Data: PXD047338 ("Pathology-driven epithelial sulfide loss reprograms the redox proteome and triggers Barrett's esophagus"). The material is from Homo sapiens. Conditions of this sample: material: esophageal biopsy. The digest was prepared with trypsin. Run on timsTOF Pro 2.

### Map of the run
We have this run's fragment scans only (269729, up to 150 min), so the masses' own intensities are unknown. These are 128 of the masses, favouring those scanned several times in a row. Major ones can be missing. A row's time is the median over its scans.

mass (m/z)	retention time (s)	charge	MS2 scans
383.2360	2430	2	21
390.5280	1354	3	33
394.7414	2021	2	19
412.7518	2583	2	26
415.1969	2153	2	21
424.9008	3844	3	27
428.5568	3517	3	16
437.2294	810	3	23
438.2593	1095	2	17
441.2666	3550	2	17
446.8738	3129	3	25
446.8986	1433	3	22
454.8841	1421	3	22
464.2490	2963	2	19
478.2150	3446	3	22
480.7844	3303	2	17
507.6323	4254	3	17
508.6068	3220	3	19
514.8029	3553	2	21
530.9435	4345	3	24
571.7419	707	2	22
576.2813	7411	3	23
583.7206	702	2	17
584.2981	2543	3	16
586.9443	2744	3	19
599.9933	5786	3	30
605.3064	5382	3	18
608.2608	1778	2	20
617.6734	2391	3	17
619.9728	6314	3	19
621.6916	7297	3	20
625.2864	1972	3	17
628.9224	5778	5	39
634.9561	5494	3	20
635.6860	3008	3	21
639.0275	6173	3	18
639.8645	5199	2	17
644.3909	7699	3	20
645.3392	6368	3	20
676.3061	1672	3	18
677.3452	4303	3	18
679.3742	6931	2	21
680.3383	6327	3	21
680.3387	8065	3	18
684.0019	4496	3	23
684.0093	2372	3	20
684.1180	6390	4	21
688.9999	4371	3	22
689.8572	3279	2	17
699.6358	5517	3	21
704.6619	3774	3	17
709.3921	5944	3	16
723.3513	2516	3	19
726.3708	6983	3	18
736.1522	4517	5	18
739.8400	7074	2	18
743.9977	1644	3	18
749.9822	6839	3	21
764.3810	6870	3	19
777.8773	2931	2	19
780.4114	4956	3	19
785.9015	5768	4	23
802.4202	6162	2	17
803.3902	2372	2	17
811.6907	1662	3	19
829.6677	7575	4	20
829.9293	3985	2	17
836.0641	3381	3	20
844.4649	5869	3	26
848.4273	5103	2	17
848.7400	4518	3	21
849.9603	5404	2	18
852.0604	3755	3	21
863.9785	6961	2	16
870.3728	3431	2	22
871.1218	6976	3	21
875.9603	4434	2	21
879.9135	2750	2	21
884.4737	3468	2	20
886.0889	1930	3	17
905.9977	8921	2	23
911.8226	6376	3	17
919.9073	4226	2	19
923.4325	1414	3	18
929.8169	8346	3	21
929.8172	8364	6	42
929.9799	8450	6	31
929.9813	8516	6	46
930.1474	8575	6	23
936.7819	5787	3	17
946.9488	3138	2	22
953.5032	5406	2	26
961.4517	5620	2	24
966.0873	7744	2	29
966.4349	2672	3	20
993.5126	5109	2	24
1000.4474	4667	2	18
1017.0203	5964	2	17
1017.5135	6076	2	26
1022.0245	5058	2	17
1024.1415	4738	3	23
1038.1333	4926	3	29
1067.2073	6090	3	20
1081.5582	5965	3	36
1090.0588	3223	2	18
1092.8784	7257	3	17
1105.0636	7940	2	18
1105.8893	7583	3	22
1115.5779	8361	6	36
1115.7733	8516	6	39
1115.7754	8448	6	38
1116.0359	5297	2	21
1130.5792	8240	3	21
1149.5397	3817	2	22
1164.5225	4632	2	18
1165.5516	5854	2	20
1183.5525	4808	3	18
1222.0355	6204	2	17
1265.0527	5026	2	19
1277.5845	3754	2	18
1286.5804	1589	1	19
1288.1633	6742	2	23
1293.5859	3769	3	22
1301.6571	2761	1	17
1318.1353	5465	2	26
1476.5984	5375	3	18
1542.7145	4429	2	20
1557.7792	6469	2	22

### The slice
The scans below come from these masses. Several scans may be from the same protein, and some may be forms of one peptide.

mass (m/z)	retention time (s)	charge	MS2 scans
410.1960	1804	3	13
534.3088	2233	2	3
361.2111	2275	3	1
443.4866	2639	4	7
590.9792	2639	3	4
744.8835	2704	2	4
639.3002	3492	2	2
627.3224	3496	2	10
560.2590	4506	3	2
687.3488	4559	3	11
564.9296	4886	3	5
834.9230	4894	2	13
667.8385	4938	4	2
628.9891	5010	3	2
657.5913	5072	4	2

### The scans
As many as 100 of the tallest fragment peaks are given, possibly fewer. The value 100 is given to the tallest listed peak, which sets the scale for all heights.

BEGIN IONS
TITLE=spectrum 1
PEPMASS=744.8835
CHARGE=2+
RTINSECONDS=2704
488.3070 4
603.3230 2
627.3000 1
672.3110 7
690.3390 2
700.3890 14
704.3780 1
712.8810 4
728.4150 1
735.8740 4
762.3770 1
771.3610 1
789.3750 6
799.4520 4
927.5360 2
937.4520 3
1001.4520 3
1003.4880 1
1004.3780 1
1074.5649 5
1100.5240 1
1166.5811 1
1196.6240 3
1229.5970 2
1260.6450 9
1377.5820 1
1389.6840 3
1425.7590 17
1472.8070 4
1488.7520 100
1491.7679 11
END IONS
Proposed sequence: VEGEM[Oxidation]KVPDVEIK (99%)
Explained peaks: 1488.7520: precursor, 700.3890: y(6), 1260.6450: y(11), 789.3750: b(7), 1074.5649: y(9), 712.8810: precursor-CH4SO^2, 799.4520: y(7), 488.3070: y(4), 735.8740: precursor-H2O^2, 1001.4520: b(9), 937.4520: b(9)-CH4SO, 1389.6840: y(12), 927.5360: y(8), 603.3230: y(5), 771.3610: b(7)-H2O, 1100.5240: b(10)

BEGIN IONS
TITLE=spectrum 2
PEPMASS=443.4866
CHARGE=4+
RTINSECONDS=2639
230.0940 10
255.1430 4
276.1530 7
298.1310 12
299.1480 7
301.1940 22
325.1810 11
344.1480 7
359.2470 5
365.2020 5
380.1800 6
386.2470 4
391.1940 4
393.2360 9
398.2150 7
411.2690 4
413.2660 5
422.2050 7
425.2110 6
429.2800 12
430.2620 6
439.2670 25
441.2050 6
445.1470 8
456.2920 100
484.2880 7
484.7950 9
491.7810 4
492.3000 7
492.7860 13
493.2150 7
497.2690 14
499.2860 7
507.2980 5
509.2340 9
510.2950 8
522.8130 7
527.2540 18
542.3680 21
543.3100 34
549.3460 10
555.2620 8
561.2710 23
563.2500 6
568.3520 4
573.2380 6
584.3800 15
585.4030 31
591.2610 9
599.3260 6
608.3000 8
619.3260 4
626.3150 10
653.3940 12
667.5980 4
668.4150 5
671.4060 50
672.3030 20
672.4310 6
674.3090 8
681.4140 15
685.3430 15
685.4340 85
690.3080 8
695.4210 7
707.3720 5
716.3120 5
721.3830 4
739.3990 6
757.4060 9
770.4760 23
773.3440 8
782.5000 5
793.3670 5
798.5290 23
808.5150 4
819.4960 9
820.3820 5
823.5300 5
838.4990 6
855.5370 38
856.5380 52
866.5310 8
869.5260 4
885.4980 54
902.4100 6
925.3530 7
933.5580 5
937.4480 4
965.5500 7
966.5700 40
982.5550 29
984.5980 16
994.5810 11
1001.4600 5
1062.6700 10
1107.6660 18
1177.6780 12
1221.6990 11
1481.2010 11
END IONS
Relative to scan 1, this peptide measures about 282.16 Da heavier. The peaks in common include that scan's b(9). Shifted by that mass: scan 1's y(4) to 770.4760 (y(7) here), y(5) to 885.4980 (y(8) here), y(6) to 982.5550 (y(9) here).
Proposed sequence: VEGEM[Oxidation]KVPDVEIKGPK (90%)
Explained peaks: 885.4980: y(8), 671.4060: y(6), 982.5550: y(9), 770.4760: y(7), 542.3680: y(5), 672.3030: b(6)-H2O, 429.2800: y(4), 653.3940: y(6)-H2O, 626.3150: b(6)-CH4SO, 690.3080: b(6), 1001.4600: b(9), 491.7810: y(9)^2, 411.2690: y(4)-H2O

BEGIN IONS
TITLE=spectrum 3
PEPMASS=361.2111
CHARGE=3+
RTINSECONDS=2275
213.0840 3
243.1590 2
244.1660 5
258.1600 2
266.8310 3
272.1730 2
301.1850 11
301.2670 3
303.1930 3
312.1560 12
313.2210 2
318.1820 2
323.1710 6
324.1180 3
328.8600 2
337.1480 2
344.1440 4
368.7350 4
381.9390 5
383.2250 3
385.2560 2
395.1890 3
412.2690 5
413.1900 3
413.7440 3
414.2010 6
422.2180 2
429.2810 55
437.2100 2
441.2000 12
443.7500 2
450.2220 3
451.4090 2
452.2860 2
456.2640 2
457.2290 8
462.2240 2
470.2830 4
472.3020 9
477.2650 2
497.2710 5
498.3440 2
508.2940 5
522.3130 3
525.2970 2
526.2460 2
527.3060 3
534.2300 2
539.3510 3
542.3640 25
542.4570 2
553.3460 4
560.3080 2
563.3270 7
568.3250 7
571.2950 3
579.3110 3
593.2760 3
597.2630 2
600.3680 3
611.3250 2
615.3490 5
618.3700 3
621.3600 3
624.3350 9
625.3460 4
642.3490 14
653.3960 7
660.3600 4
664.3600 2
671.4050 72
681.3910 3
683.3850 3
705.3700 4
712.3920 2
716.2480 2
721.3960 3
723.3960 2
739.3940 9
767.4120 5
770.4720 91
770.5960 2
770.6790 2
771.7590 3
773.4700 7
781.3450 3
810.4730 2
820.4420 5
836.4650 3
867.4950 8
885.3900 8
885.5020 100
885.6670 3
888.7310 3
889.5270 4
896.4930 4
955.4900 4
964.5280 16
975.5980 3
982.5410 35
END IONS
Compared with scan 2, this peptide measures about 689.31 Da lighter. The peaks in common include that scan's y(4), y(5), y(6), y(7), y(8) and y(9). Moved by the same mass: that scan's b(9) to 312.1560 (b(3) here).
Proposed sequence: VPDVEIKGPK (99%)
Explained peaks: 885.5020: y(8), 770.4720: y(7), 671.4050: y(6), 429.2810: y(4), 982.5410: y(9), 542.3640: y(5), 964.5280: y(9)-H2O, 312.1560: b(3), 301.1850: y(3), 867.4950: y(8)-H2O, 457.2290: int. DVEI, 653.3960: y(6)-H2O, 244.1660: y(2), 820.4420: b(8)-H2O, 344.1440: int. DVE, 213.0840: int. PD

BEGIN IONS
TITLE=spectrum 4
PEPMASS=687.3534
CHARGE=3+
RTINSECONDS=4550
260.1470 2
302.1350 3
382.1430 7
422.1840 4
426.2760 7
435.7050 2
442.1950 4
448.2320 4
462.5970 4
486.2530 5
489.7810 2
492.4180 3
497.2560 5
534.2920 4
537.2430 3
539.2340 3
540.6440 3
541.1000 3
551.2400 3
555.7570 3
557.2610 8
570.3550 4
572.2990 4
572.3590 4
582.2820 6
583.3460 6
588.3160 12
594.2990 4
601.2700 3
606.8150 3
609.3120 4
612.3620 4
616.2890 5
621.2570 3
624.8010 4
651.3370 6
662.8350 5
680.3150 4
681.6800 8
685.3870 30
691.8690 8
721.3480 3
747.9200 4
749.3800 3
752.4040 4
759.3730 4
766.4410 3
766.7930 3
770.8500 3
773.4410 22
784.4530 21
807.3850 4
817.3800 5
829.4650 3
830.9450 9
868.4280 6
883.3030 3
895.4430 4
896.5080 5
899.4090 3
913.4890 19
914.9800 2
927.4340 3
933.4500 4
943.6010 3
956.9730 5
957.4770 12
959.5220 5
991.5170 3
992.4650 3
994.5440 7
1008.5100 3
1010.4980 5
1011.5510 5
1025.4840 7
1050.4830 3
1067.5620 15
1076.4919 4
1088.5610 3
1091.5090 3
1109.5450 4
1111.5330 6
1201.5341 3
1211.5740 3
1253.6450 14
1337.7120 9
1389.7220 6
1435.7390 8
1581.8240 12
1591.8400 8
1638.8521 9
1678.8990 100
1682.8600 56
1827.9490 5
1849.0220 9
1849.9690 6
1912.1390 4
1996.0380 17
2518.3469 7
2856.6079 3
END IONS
Proposed sequence: FSM[Oxidation]PSLKGEGPEVDVNLPK (99%)
Explained peaks: 1678.8990: y(16), 685.3870: y(6), 784.4530: y(7), 913.4890: y(8), 1067.5620: y(10), 1253.6450: y(12), 957.4770: b(18)^2, 1581.8240: y(15), 830.9450: y(16)-H2O^2, 681.6800: precursor-NH3^3, 382.1430: b(3), 956.9730: y(18)^2, 570.3550: y(5), 747.9200: y(14)^2, 534.2920: y(10)^2, 609.3120: y(17)^3, 766.4410: y(7)-H2O, 1050.4830: b(10)

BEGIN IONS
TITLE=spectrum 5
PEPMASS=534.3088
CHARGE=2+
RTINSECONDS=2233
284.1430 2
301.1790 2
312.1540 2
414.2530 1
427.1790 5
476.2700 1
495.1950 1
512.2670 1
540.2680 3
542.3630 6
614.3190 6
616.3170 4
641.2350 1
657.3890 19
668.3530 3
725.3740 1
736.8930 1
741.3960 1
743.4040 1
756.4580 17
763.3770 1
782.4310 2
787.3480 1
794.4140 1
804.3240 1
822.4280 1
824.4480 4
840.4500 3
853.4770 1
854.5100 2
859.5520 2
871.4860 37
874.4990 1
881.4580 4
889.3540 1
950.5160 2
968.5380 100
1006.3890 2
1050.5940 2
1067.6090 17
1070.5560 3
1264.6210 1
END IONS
Proposed sequence: VPDVDIKGPK (99%)
Explained peaks: 968.5380: y(9), 871.4860: y(8), 657.3890: y(6), 756.4580: y(7), 1067.6090: precursor, 542.3630: y(5), 427.1790: int. PDVD, 824.4480: b(8), 540.2680: int. PDVDI, 312.1540: b(3), 853.4770: y(8)-H2O

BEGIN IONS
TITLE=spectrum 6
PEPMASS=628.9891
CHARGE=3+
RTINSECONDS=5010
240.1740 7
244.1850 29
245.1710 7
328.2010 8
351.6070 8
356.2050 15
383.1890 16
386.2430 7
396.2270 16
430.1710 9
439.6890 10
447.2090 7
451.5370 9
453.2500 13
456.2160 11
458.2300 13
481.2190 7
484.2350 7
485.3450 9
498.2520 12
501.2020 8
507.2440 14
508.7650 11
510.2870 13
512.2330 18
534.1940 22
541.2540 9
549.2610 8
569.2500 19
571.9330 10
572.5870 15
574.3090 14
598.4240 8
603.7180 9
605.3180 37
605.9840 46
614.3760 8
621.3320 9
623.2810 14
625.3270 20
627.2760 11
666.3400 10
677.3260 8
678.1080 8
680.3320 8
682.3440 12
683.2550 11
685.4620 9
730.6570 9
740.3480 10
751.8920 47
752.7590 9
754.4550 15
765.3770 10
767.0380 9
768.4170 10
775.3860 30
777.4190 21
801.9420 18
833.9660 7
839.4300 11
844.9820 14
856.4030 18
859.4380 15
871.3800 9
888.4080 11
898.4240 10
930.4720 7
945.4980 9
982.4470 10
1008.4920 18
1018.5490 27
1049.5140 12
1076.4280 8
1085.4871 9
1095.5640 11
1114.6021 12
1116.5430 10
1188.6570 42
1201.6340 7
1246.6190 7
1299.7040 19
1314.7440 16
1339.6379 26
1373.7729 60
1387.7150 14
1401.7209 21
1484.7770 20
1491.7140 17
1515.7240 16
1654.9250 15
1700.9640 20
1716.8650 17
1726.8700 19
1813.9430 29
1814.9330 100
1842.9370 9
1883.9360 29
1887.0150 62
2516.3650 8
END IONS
Proposed sequence: APDVEGQGLDW[Dioxidation]SLKIPK (90%)
Explained peaks: 751.8920: y(13)^2, 1188.6570: y(10), 1813.9430: y(16), 1018.5490: y(8), 1484.7770: y(13)-H2O, 1299.7040: y(11)-NH3, 569.2500: b(6), 512.2330: b(5), 1716.8650: y(15), 383.1890: b(4), 1114.6021: y(9)-NH3, 982.4470: b(10), 485.3450: y(4), 685.4620: y(6), 598.4240: y(5), 484.2350: a(5)

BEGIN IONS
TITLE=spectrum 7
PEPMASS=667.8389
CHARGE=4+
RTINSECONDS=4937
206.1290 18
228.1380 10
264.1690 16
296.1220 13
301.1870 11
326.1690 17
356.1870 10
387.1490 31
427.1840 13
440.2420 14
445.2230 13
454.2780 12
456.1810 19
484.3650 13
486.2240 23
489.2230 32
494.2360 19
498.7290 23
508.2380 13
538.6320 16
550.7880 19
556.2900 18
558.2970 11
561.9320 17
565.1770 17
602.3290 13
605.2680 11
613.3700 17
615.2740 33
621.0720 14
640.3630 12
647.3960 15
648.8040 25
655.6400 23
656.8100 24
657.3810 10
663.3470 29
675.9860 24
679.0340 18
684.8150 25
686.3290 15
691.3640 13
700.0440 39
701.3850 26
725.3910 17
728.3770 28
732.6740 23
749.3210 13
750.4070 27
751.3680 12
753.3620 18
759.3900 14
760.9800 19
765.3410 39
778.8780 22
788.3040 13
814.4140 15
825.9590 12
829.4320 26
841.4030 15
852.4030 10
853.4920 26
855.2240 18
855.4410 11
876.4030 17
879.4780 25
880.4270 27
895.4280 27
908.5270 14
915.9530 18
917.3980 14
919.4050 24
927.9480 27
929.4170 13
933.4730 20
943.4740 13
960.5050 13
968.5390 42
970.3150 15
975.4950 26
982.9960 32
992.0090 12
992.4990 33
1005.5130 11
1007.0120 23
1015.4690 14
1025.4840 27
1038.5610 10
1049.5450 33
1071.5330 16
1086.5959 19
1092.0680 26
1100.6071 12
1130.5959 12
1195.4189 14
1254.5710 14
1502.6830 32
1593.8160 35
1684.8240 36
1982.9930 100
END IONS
Proposed sequence: GDVDVSLPEVEGEM[Oxidation]KVPDVDIKGPK (90%)
Explained peaks: 1982.9930: y(18), 968.5390: y(9), 982.9960: y(18)-H2O^2, 387.1490: b(4), 663.3470: precursor-H2O^4, 728.3770: y(20)^3, 1092.0680: y(20)^2, 829.4320: y(15)^2, 853.4920: y(8)-H2O, 486.2240: b(5), 326.1690: int. PEV, 686.3290: b(7), 841.4030: b(24)^3, 943.4740: y(17)^2, 640.3630: y(6)-NH3, 992.0090: y(18)^2, 301.1870: y(3), 657.3810: y(6)

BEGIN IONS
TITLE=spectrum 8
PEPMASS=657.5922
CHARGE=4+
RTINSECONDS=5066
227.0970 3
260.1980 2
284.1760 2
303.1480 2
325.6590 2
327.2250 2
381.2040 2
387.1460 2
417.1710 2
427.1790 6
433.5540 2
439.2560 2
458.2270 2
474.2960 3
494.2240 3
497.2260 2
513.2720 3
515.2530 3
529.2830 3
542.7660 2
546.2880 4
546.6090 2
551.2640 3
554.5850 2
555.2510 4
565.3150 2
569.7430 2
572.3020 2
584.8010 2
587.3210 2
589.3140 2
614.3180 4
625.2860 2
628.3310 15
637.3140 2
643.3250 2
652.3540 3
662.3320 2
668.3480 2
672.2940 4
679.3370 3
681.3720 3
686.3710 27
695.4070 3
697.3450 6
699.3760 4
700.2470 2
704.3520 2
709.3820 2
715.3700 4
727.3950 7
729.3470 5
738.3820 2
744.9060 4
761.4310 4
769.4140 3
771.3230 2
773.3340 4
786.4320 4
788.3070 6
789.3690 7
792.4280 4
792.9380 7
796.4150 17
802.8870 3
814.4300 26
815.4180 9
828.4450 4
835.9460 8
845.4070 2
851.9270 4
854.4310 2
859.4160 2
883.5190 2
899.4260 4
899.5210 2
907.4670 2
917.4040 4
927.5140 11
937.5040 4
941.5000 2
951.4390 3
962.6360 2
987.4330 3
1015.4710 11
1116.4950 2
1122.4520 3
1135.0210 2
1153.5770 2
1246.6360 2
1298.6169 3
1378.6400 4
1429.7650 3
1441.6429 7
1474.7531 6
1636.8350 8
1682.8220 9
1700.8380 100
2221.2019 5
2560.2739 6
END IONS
Proposed sequence: LKGDVDVSLPEVEGEM[Oxidation]KVPDVDIK (90%)
Explained peaks: 1700.8380: y(15), 686.3710: y(6), 814.4300: b(8), 796.4150: b(8)-H2O, 628.3310: b(6), 927.5140: b(9), 1682.8220: y(15)-H2O, 1636.8350: y(15)-CH4SO, 727.3950: b(7), 427.1790: int. PDVD, 1474.7531: y(13), 786.4320: a(8), 474.2960: y(4), 679.3370: y(12)-H2O^2, 907.4670: y(16)^2, 899.5210: a(9), 439.2560: int. LPEV, 589.3140: y(5), 260.1980: y(2), 709.3820: b(7)-H2O, 1246.6360: y(11)

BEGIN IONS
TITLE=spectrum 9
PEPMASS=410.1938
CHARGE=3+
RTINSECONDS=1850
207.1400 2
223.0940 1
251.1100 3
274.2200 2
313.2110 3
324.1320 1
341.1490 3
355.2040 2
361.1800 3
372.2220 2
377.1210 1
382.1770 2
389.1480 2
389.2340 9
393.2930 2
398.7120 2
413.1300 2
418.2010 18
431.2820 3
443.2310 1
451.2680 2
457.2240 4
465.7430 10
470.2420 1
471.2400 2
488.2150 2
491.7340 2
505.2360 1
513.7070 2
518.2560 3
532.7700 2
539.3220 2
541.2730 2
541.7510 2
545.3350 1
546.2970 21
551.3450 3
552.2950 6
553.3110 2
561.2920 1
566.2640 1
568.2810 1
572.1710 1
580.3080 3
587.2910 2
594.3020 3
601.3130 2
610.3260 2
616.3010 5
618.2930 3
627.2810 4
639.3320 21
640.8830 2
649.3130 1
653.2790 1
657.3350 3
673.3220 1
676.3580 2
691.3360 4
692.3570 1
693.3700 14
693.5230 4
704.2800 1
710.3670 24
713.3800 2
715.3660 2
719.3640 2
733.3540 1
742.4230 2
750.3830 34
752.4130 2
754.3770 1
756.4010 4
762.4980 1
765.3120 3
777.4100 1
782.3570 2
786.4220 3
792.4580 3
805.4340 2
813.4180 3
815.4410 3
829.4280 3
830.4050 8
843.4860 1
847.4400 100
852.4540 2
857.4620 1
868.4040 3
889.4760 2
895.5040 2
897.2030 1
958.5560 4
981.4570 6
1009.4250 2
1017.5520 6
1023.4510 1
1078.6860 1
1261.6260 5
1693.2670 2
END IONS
Proposed sequence: FSM[Oxidation]PGFKGEGR (99%)
Explained peaks: 847.4400: y(8), 750.3830: y(7), 546.2970: y(5), 418.2010: y(4), 693.3700: y(6), 830.4050: y(8)-NH3, 868.4040: b(8), 829.4280: y(8)-H2O, 361.1800: y(3), 389.1480: int. SM[Oxidation]PG, 733.3540: y(7)-NH3

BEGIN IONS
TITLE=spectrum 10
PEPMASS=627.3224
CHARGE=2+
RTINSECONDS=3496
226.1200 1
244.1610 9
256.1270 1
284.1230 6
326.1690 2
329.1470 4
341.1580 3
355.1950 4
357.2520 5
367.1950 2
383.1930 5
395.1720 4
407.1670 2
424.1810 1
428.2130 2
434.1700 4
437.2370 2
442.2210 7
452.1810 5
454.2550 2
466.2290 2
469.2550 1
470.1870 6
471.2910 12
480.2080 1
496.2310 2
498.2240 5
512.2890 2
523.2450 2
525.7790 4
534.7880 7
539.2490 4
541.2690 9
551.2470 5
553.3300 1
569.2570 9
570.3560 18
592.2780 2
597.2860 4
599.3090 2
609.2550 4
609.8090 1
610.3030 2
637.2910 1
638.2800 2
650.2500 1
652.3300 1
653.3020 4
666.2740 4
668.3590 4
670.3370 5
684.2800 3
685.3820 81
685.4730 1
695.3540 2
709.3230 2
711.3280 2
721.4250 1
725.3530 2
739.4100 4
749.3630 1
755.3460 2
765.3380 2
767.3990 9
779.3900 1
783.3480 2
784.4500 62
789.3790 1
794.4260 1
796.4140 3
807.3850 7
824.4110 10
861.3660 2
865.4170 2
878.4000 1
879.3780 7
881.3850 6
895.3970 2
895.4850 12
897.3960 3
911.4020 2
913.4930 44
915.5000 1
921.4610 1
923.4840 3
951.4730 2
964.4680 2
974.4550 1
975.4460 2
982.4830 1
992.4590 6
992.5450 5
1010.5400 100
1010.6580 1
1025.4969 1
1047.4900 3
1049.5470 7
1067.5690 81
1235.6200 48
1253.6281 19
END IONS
Compared with scan 4, this peptide measures about 806.41 Da lighter. Recurring here: scan 4's y(5), y(6), y(7), y(8) and y(10).
Proposed sequence: GEGPEVDVNLPK (99%)
Explained peaks: 1010.5400: y(9), 1067.5690: y(10), 685.3820: y(6), 784.4500: y(7), 913.4930: y(8), 1253.6281: precursor, 570.3560: y(5), 471.2910: y(4), 895.4850: y(8)-H2O, 244.1610: y(2), 569.2570: b(6), 1049.5470: y(10)-H2O, 879.3780: b(9)-H2O, 284.1230: int. EGP, 992.4590: b(10)-H2O, 470.1870: b(5), 551.2470: b(6)-H2O, 452.1810: b(5)-H2O, 383.1930: int. GPEV, 992.5450: y(9)-H2O, 357.2520: y(3), 666.2740: b(7)-H2O, 668.3590: y(6)-NH3, 525.7790: y(10)-NH3^2, 684.2800: b(7), 897.3960: b(9), 765.3380: b(8)-H2O, 428.2130: int. VDVN, 326.1690: int. PEV, 454.2550: y(4)-NH3, 783.3480: b(8), 553.3300: y(5)-NH3

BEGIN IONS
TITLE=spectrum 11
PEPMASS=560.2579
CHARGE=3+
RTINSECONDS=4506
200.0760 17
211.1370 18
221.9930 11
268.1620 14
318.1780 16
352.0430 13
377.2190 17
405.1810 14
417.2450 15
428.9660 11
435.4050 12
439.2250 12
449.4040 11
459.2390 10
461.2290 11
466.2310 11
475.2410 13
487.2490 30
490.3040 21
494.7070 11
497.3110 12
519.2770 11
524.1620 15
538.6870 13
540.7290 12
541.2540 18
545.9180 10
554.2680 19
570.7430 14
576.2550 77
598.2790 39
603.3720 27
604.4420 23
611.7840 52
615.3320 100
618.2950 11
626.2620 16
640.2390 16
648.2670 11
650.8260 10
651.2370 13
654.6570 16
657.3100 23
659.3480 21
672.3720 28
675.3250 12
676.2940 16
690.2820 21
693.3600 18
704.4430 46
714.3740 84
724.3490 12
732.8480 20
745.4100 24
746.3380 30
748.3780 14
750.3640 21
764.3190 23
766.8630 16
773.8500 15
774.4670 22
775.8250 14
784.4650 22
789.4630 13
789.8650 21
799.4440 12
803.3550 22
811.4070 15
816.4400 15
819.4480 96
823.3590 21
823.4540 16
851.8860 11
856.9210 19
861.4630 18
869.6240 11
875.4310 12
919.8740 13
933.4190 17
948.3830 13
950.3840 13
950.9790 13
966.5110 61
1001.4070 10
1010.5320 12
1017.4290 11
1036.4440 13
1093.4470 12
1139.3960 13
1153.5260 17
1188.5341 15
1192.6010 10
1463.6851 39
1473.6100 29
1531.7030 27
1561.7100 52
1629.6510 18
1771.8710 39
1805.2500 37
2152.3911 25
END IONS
Proposed sequence: VDIEAPDVSLEGPEGK and an aluminium ion in place of three protons (+23.958 Da), position not fixed by the fragments (35%)
Explained peaks: 576.2550: y(11)^2, 1561.7100: y(15)-H2O, 611.7840: y(12)^2, 487.2490: y(5), 732.8480: y(14)^2, 554.2680: precursor-H2O^3, 676.2940: y(13)^2, 640.2390: y(6), 1036.4440: y(10)-H2O, 439.2250: b(4)-H2O

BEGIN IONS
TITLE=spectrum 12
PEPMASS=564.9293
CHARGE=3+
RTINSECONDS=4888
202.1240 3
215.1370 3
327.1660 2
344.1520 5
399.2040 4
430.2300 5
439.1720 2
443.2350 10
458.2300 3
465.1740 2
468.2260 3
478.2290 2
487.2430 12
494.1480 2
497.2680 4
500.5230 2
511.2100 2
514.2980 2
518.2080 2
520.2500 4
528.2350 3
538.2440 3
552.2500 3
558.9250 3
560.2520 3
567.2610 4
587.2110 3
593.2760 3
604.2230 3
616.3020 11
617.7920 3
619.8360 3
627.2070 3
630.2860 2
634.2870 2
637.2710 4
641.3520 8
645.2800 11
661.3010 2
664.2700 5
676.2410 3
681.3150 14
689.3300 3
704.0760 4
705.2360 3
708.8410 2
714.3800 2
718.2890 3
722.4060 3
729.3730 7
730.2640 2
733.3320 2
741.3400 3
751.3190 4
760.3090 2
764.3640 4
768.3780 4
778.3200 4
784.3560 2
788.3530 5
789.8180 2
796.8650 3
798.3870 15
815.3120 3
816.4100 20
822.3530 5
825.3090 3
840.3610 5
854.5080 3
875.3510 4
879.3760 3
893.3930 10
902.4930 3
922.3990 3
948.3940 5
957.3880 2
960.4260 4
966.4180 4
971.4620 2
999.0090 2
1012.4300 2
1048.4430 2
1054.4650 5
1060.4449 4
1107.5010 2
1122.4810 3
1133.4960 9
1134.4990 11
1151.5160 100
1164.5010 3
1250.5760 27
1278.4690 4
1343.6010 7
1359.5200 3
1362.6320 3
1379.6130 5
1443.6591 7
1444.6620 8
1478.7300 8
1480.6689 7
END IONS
Proposed sequence: VDVEVPDVSLEGPEGK and an aluminium ion in place of three protons (+23.958 Da), position not fixed by the fragments (90%)
Explained peaks: 1151.5160: y(11), 1250.5760: y(12), 816.4100: y(8), 798.3870: y(8)-H2O, 681.3150: y(13)-H2O^2, 487.2430: y(5), 1134.4990: y(11)-NH3, 616.3020: y(6), 1133.4960: y(11)-H2O, 729.3730: y(7), 1379.6130: y(13), 430.2300: y(4), 1054.4650: y(10), 788.3530: y(15)-H2O^2, 567.2610: y(11)-H2O^2, 778.3200: b(7), 558.9250: precursor-H2O^3, 760.3090: b(7)-H2O

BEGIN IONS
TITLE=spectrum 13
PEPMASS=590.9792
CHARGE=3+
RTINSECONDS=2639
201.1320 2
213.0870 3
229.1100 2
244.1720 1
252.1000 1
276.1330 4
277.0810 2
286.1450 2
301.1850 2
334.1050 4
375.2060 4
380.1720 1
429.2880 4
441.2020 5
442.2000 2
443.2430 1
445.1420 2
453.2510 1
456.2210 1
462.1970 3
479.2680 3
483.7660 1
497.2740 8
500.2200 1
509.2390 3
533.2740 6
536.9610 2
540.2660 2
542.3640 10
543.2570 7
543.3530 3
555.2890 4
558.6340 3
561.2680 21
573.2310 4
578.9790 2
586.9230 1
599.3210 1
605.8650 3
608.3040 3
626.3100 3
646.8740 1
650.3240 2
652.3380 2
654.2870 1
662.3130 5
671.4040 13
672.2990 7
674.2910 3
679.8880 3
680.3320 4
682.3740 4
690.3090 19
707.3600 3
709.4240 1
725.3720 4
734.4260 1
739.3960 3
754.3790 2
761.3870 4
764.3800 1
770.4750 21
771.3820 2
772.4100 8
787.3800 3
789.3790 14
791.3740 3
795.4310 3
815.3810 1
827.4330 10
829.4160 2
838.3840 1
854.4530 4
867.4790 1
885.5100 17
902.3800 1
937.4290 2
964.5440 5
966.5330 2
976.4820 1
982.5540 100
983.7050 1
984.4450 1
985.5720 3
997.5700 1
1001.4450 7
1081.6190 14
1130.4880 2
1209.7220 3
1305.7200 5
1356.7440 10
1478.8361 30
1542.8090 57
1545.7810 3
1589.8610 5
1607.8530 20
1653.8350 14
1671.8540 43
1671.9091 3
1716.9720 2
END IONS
Same neutral mass as scan 2, at another charge and at about the same time. Recurring here: scan 2's b(6), b(9), y(5), y(6), y(7), y(8) and y(9).
Proposed sequence: VEGEM[Oxidation]KVPDVEIKGPK (99%)
Explained peaks: 982.5540: y(9), 1542.8090: y(14), 1671.8540: y(15), 770.4750: y(7), 1607.8530: y(15)-CH4SO, 690.3090: b(6), 885.5100: y(8), 1653.8350: y(15)-H2O, 789.3790: b(7), 1081.6190: y(10), 671.4040: y(6), 1356.7440: y(12), 827.4330: y(15)-H2O^2, 542.3640: y(5), 1001.4450: b(9), 672.2990: b(6)-H2O, 964.5440: y(9)-H2O, 662.3130: a(6), 375.2060: int. M[Oxidation]KV, 334.1050: int. GEM[Oxidation], 761.3870: a(7), 682.3740: int. PDVEIK, 626.3100: b(6)-CH4SO, 1209.7220: y(11), 462.1970: int. GEM[Oxidation]K, 213.0870: int. PD, 301.1850: y(3), 867.4790: y(8)-H2O, 764.3800: b(14)^2

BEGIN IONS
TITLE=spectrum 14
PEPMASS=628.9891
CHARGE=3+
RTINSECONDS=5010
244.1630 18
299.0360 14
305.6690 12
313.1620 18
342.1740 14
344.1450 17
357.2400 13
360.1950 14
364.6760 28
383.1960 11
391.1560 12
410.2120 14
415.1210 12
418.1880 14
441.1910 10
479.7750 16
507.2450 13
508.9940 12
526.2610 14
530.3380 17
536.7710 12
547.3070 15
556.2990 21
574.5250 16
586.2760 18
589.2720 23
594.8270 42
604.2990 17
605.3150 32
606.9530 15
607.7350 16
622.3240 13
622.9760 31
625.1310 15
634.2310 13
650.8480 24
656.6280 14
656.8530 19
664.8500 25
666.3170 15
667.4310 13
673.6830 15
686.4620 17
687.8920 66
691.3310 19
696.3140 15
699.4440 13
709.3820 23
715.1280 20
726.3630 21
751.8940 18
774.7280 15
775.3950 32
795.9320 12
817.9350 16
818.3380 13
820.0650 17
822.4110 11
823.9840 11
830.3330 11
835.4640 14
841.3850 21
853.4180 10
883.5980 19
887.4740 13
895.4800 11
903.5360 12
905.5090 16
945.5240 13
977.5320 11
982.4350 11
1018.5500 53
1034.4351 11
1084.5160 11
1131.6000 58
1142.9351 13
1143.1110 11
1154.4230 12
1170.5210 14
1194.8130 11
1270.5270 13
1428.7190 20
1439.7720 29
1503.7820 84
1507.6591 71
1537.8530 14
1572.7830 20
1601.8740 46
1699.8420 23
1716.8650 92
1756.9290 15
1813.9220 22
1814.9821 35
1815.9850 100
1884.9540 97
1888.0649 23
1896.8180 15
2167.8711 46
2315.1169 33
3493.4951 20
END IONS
Same precursor as scan 6 and at about the same time. The peaks in common include scan 6's b(4), b(10), y(8), y(13)^2, y(15) and y(16).
Proposed sequence: APDVEGQGLDW[Dioxidation]SLKIPK (80%)
Explained peaks: 1884.9540: precursor, 1716.8650: y(15), 1018.5500: y(8), 1601.8740: y(14), 594.8270: y(10)^2, 605.3150: y(16)^3, 622.9760: precursor-H2O^3, 1699.8420: y(15)-NH3, 1813.9220: y(16), 751.8940: y(13)^2, 244.1630: y(2), 1270.5270: b(12)-NH3, 903.5360: y(7), 982.4350: b(10), 383.1960: b(4)

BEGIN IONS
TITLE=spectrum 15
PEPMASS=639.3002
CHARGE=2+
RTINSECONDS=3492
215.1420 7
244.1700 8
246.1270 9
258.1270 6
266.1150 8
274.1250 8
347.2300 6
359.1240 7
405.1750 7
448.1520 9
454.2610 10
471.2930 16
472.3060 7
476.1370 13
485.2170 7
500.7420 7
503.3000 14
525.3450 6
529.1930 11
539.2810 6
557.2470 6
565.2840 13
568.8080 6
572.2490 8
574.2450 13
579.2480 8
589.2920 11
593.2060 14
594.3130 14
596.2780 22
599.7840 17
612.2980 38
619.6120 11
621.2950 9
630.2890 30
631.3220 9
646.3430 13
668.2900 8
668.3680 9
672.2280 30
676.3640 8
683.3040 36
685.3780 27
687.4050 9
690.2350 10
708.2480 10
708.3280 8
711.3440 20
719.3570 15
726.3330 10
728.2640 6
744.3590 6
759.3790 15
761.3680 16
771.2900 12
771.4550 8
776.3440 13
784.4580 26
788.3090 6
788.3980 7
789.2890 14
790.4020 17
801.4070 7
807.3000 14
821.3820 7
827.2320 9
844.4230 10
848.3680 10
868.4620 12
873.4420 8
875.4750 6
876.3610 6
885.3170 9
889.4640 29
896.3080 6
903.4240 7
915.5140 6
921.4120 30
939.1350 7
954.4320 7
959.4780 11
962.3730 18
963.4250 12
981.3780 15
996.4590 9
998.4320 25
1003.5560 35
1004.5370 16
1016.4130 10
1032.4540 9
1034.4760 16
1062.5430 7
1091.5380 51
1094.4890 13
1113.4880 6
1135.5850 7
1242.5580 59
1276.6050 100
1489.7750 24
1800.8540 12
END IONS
Against scan 10, the neutral mass is about 23.96 Da heavier. The peaks in common include scan 10's y(4), y(6) and y(7). Moved by the same mass: that scan's b(6) to 593.2060, b(7) to 708.2480, b(8) to 807.3000, y(10) to 1091.5380.
Proposed sequence: GEGPEVDVNLPK plus an aluminium ion in place of three protons (+23.958 Da), site not determined (90%)
Explained peaks: 1091.5380: y(10), 630.2890: precursor-H2O^2, 685.3780: y(6), 784.4580: y(7), 471.2930: y(4), 807.3000: b(8), 789.2890: b(8)-H2O, 593.2060: b(6), 476.1370: b(5)-H2O, 708.2480: b(7), 1016.4130: b(10)-H2O, 454.2610: y(4)-NH3, 690.2350: b(7)-H2O, 668.3680: y(6)-NH3, 244.1700: y(2), 1113.4880: b(11)-H2O

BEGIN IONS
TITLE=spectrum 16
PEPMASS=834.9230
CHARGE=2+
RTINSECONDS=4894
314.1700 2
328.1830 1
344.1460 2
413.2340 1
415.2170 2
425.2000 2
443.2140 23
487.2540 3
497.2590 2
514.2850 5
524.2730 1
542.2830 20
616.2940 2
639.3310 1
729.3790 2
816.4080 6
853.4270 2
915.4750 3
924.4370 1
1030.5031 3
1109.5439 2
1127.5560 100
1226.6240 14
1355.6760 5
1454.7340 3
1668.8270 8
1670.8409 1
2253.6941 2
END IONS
Relative to scan 12, this peptide measures about 23.93 Da lighter. Recurring here: that scan's y(5), y(6), y(7) and y(8). Shifted by that mass: scan 12's y(11) to 1127.5560, y(12) to 1226.6240, y(13) to 1355.6760.
Proposed sequence: VDVEVPDVSLEGPEGK (99%)
Explained peaks: 1127.5560: y(11), 443.2140: b(4), 542.2830: b(5), 1226.6240: y(12), 1668.8270: precursor, 816.4080: y(8), 1355.6760: y(13), 514.2850: a(5), 1030.5031: y(10), 487.2540: y(5), 915.4750: y(9), 1454.7340: y(14), 344.1460: int. DVE, 1109.5439: y(11)-H2O, 314.1700: b(3), 616.2940: y(6), 729.3790: y(7), 853.4270: b(8), 425.2000: b(4)-H2O, 415.2170: a(4), 639.3310: b(6), 524.2730: b(5)-H2O

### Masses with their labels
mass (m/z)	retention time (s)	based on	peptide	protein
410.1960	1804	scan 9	FSM[Oxidation]PGFKGEGR	AHNAK
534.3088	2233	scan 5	VPDVDIKGPK	AHNAK
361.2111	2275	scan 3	VPDVEIKGPK	AHNAK
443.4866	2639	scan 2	VEGEM[Oxidation]KVPDVEIKGPK	AHNAK
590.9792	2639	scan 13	VEGEM[Oxidation]KVPDVEIKGPK	AHNAK
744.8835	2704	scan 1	VEGEM[Oxidation]KVPDVEIK	AHNAK
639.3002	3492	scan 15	GEGPEVDVNLPK and an aluminium ion in place of three protons (+23.958 Da), position not fixed by the fragments	AHNAK
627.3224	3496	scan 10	GEGPEVDVNLPK	AHNAK
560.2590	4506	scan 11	VDIEAPDVSLEGPEGK and an aluminium ion in place of three protons (+23.958 Da), position not fixed by the fragments (only a guess)	AHNAK, if the peptide is right
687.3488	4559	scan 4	FSM[Oxidation]PSLKGEGPEVDVNLPK	AHNAK
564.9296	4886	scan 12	VDVEVPDVSLEGPEGK plus an aluminium ion in place of three protons (+23.958 Da), site not determined	AHNAK
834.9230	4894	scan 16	VDVEVPDVSLEGPEGK	AHNAK
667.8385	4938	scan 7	GDVDVSLPEVEGEM[Oxidation]KVPDVDIKGPK	AHNAK
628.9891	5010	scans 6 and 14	APDVEGQGLDW[Dioxidation]SLKIPK	AHNAK
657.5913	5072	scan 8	LKGDVDVSLPEVEGEM[Oxidation]KVPDVDIK	AHNAK

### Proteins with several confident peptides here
- Scans 1, 2, 3, 4, 5, 6, 7, 8, 9, 10, 12, 13, 15 and 16: 11 peptides of Neuroblast differentiation-associated protein AHNAK (AHNAK, Q09666). These scans cover residues 1112-1128, 1134-1152, 1220-1235, 1262-1272, 1290-1305 and 1337-1363 of its 5890 residues. Scans 11 and 14 may belong here too.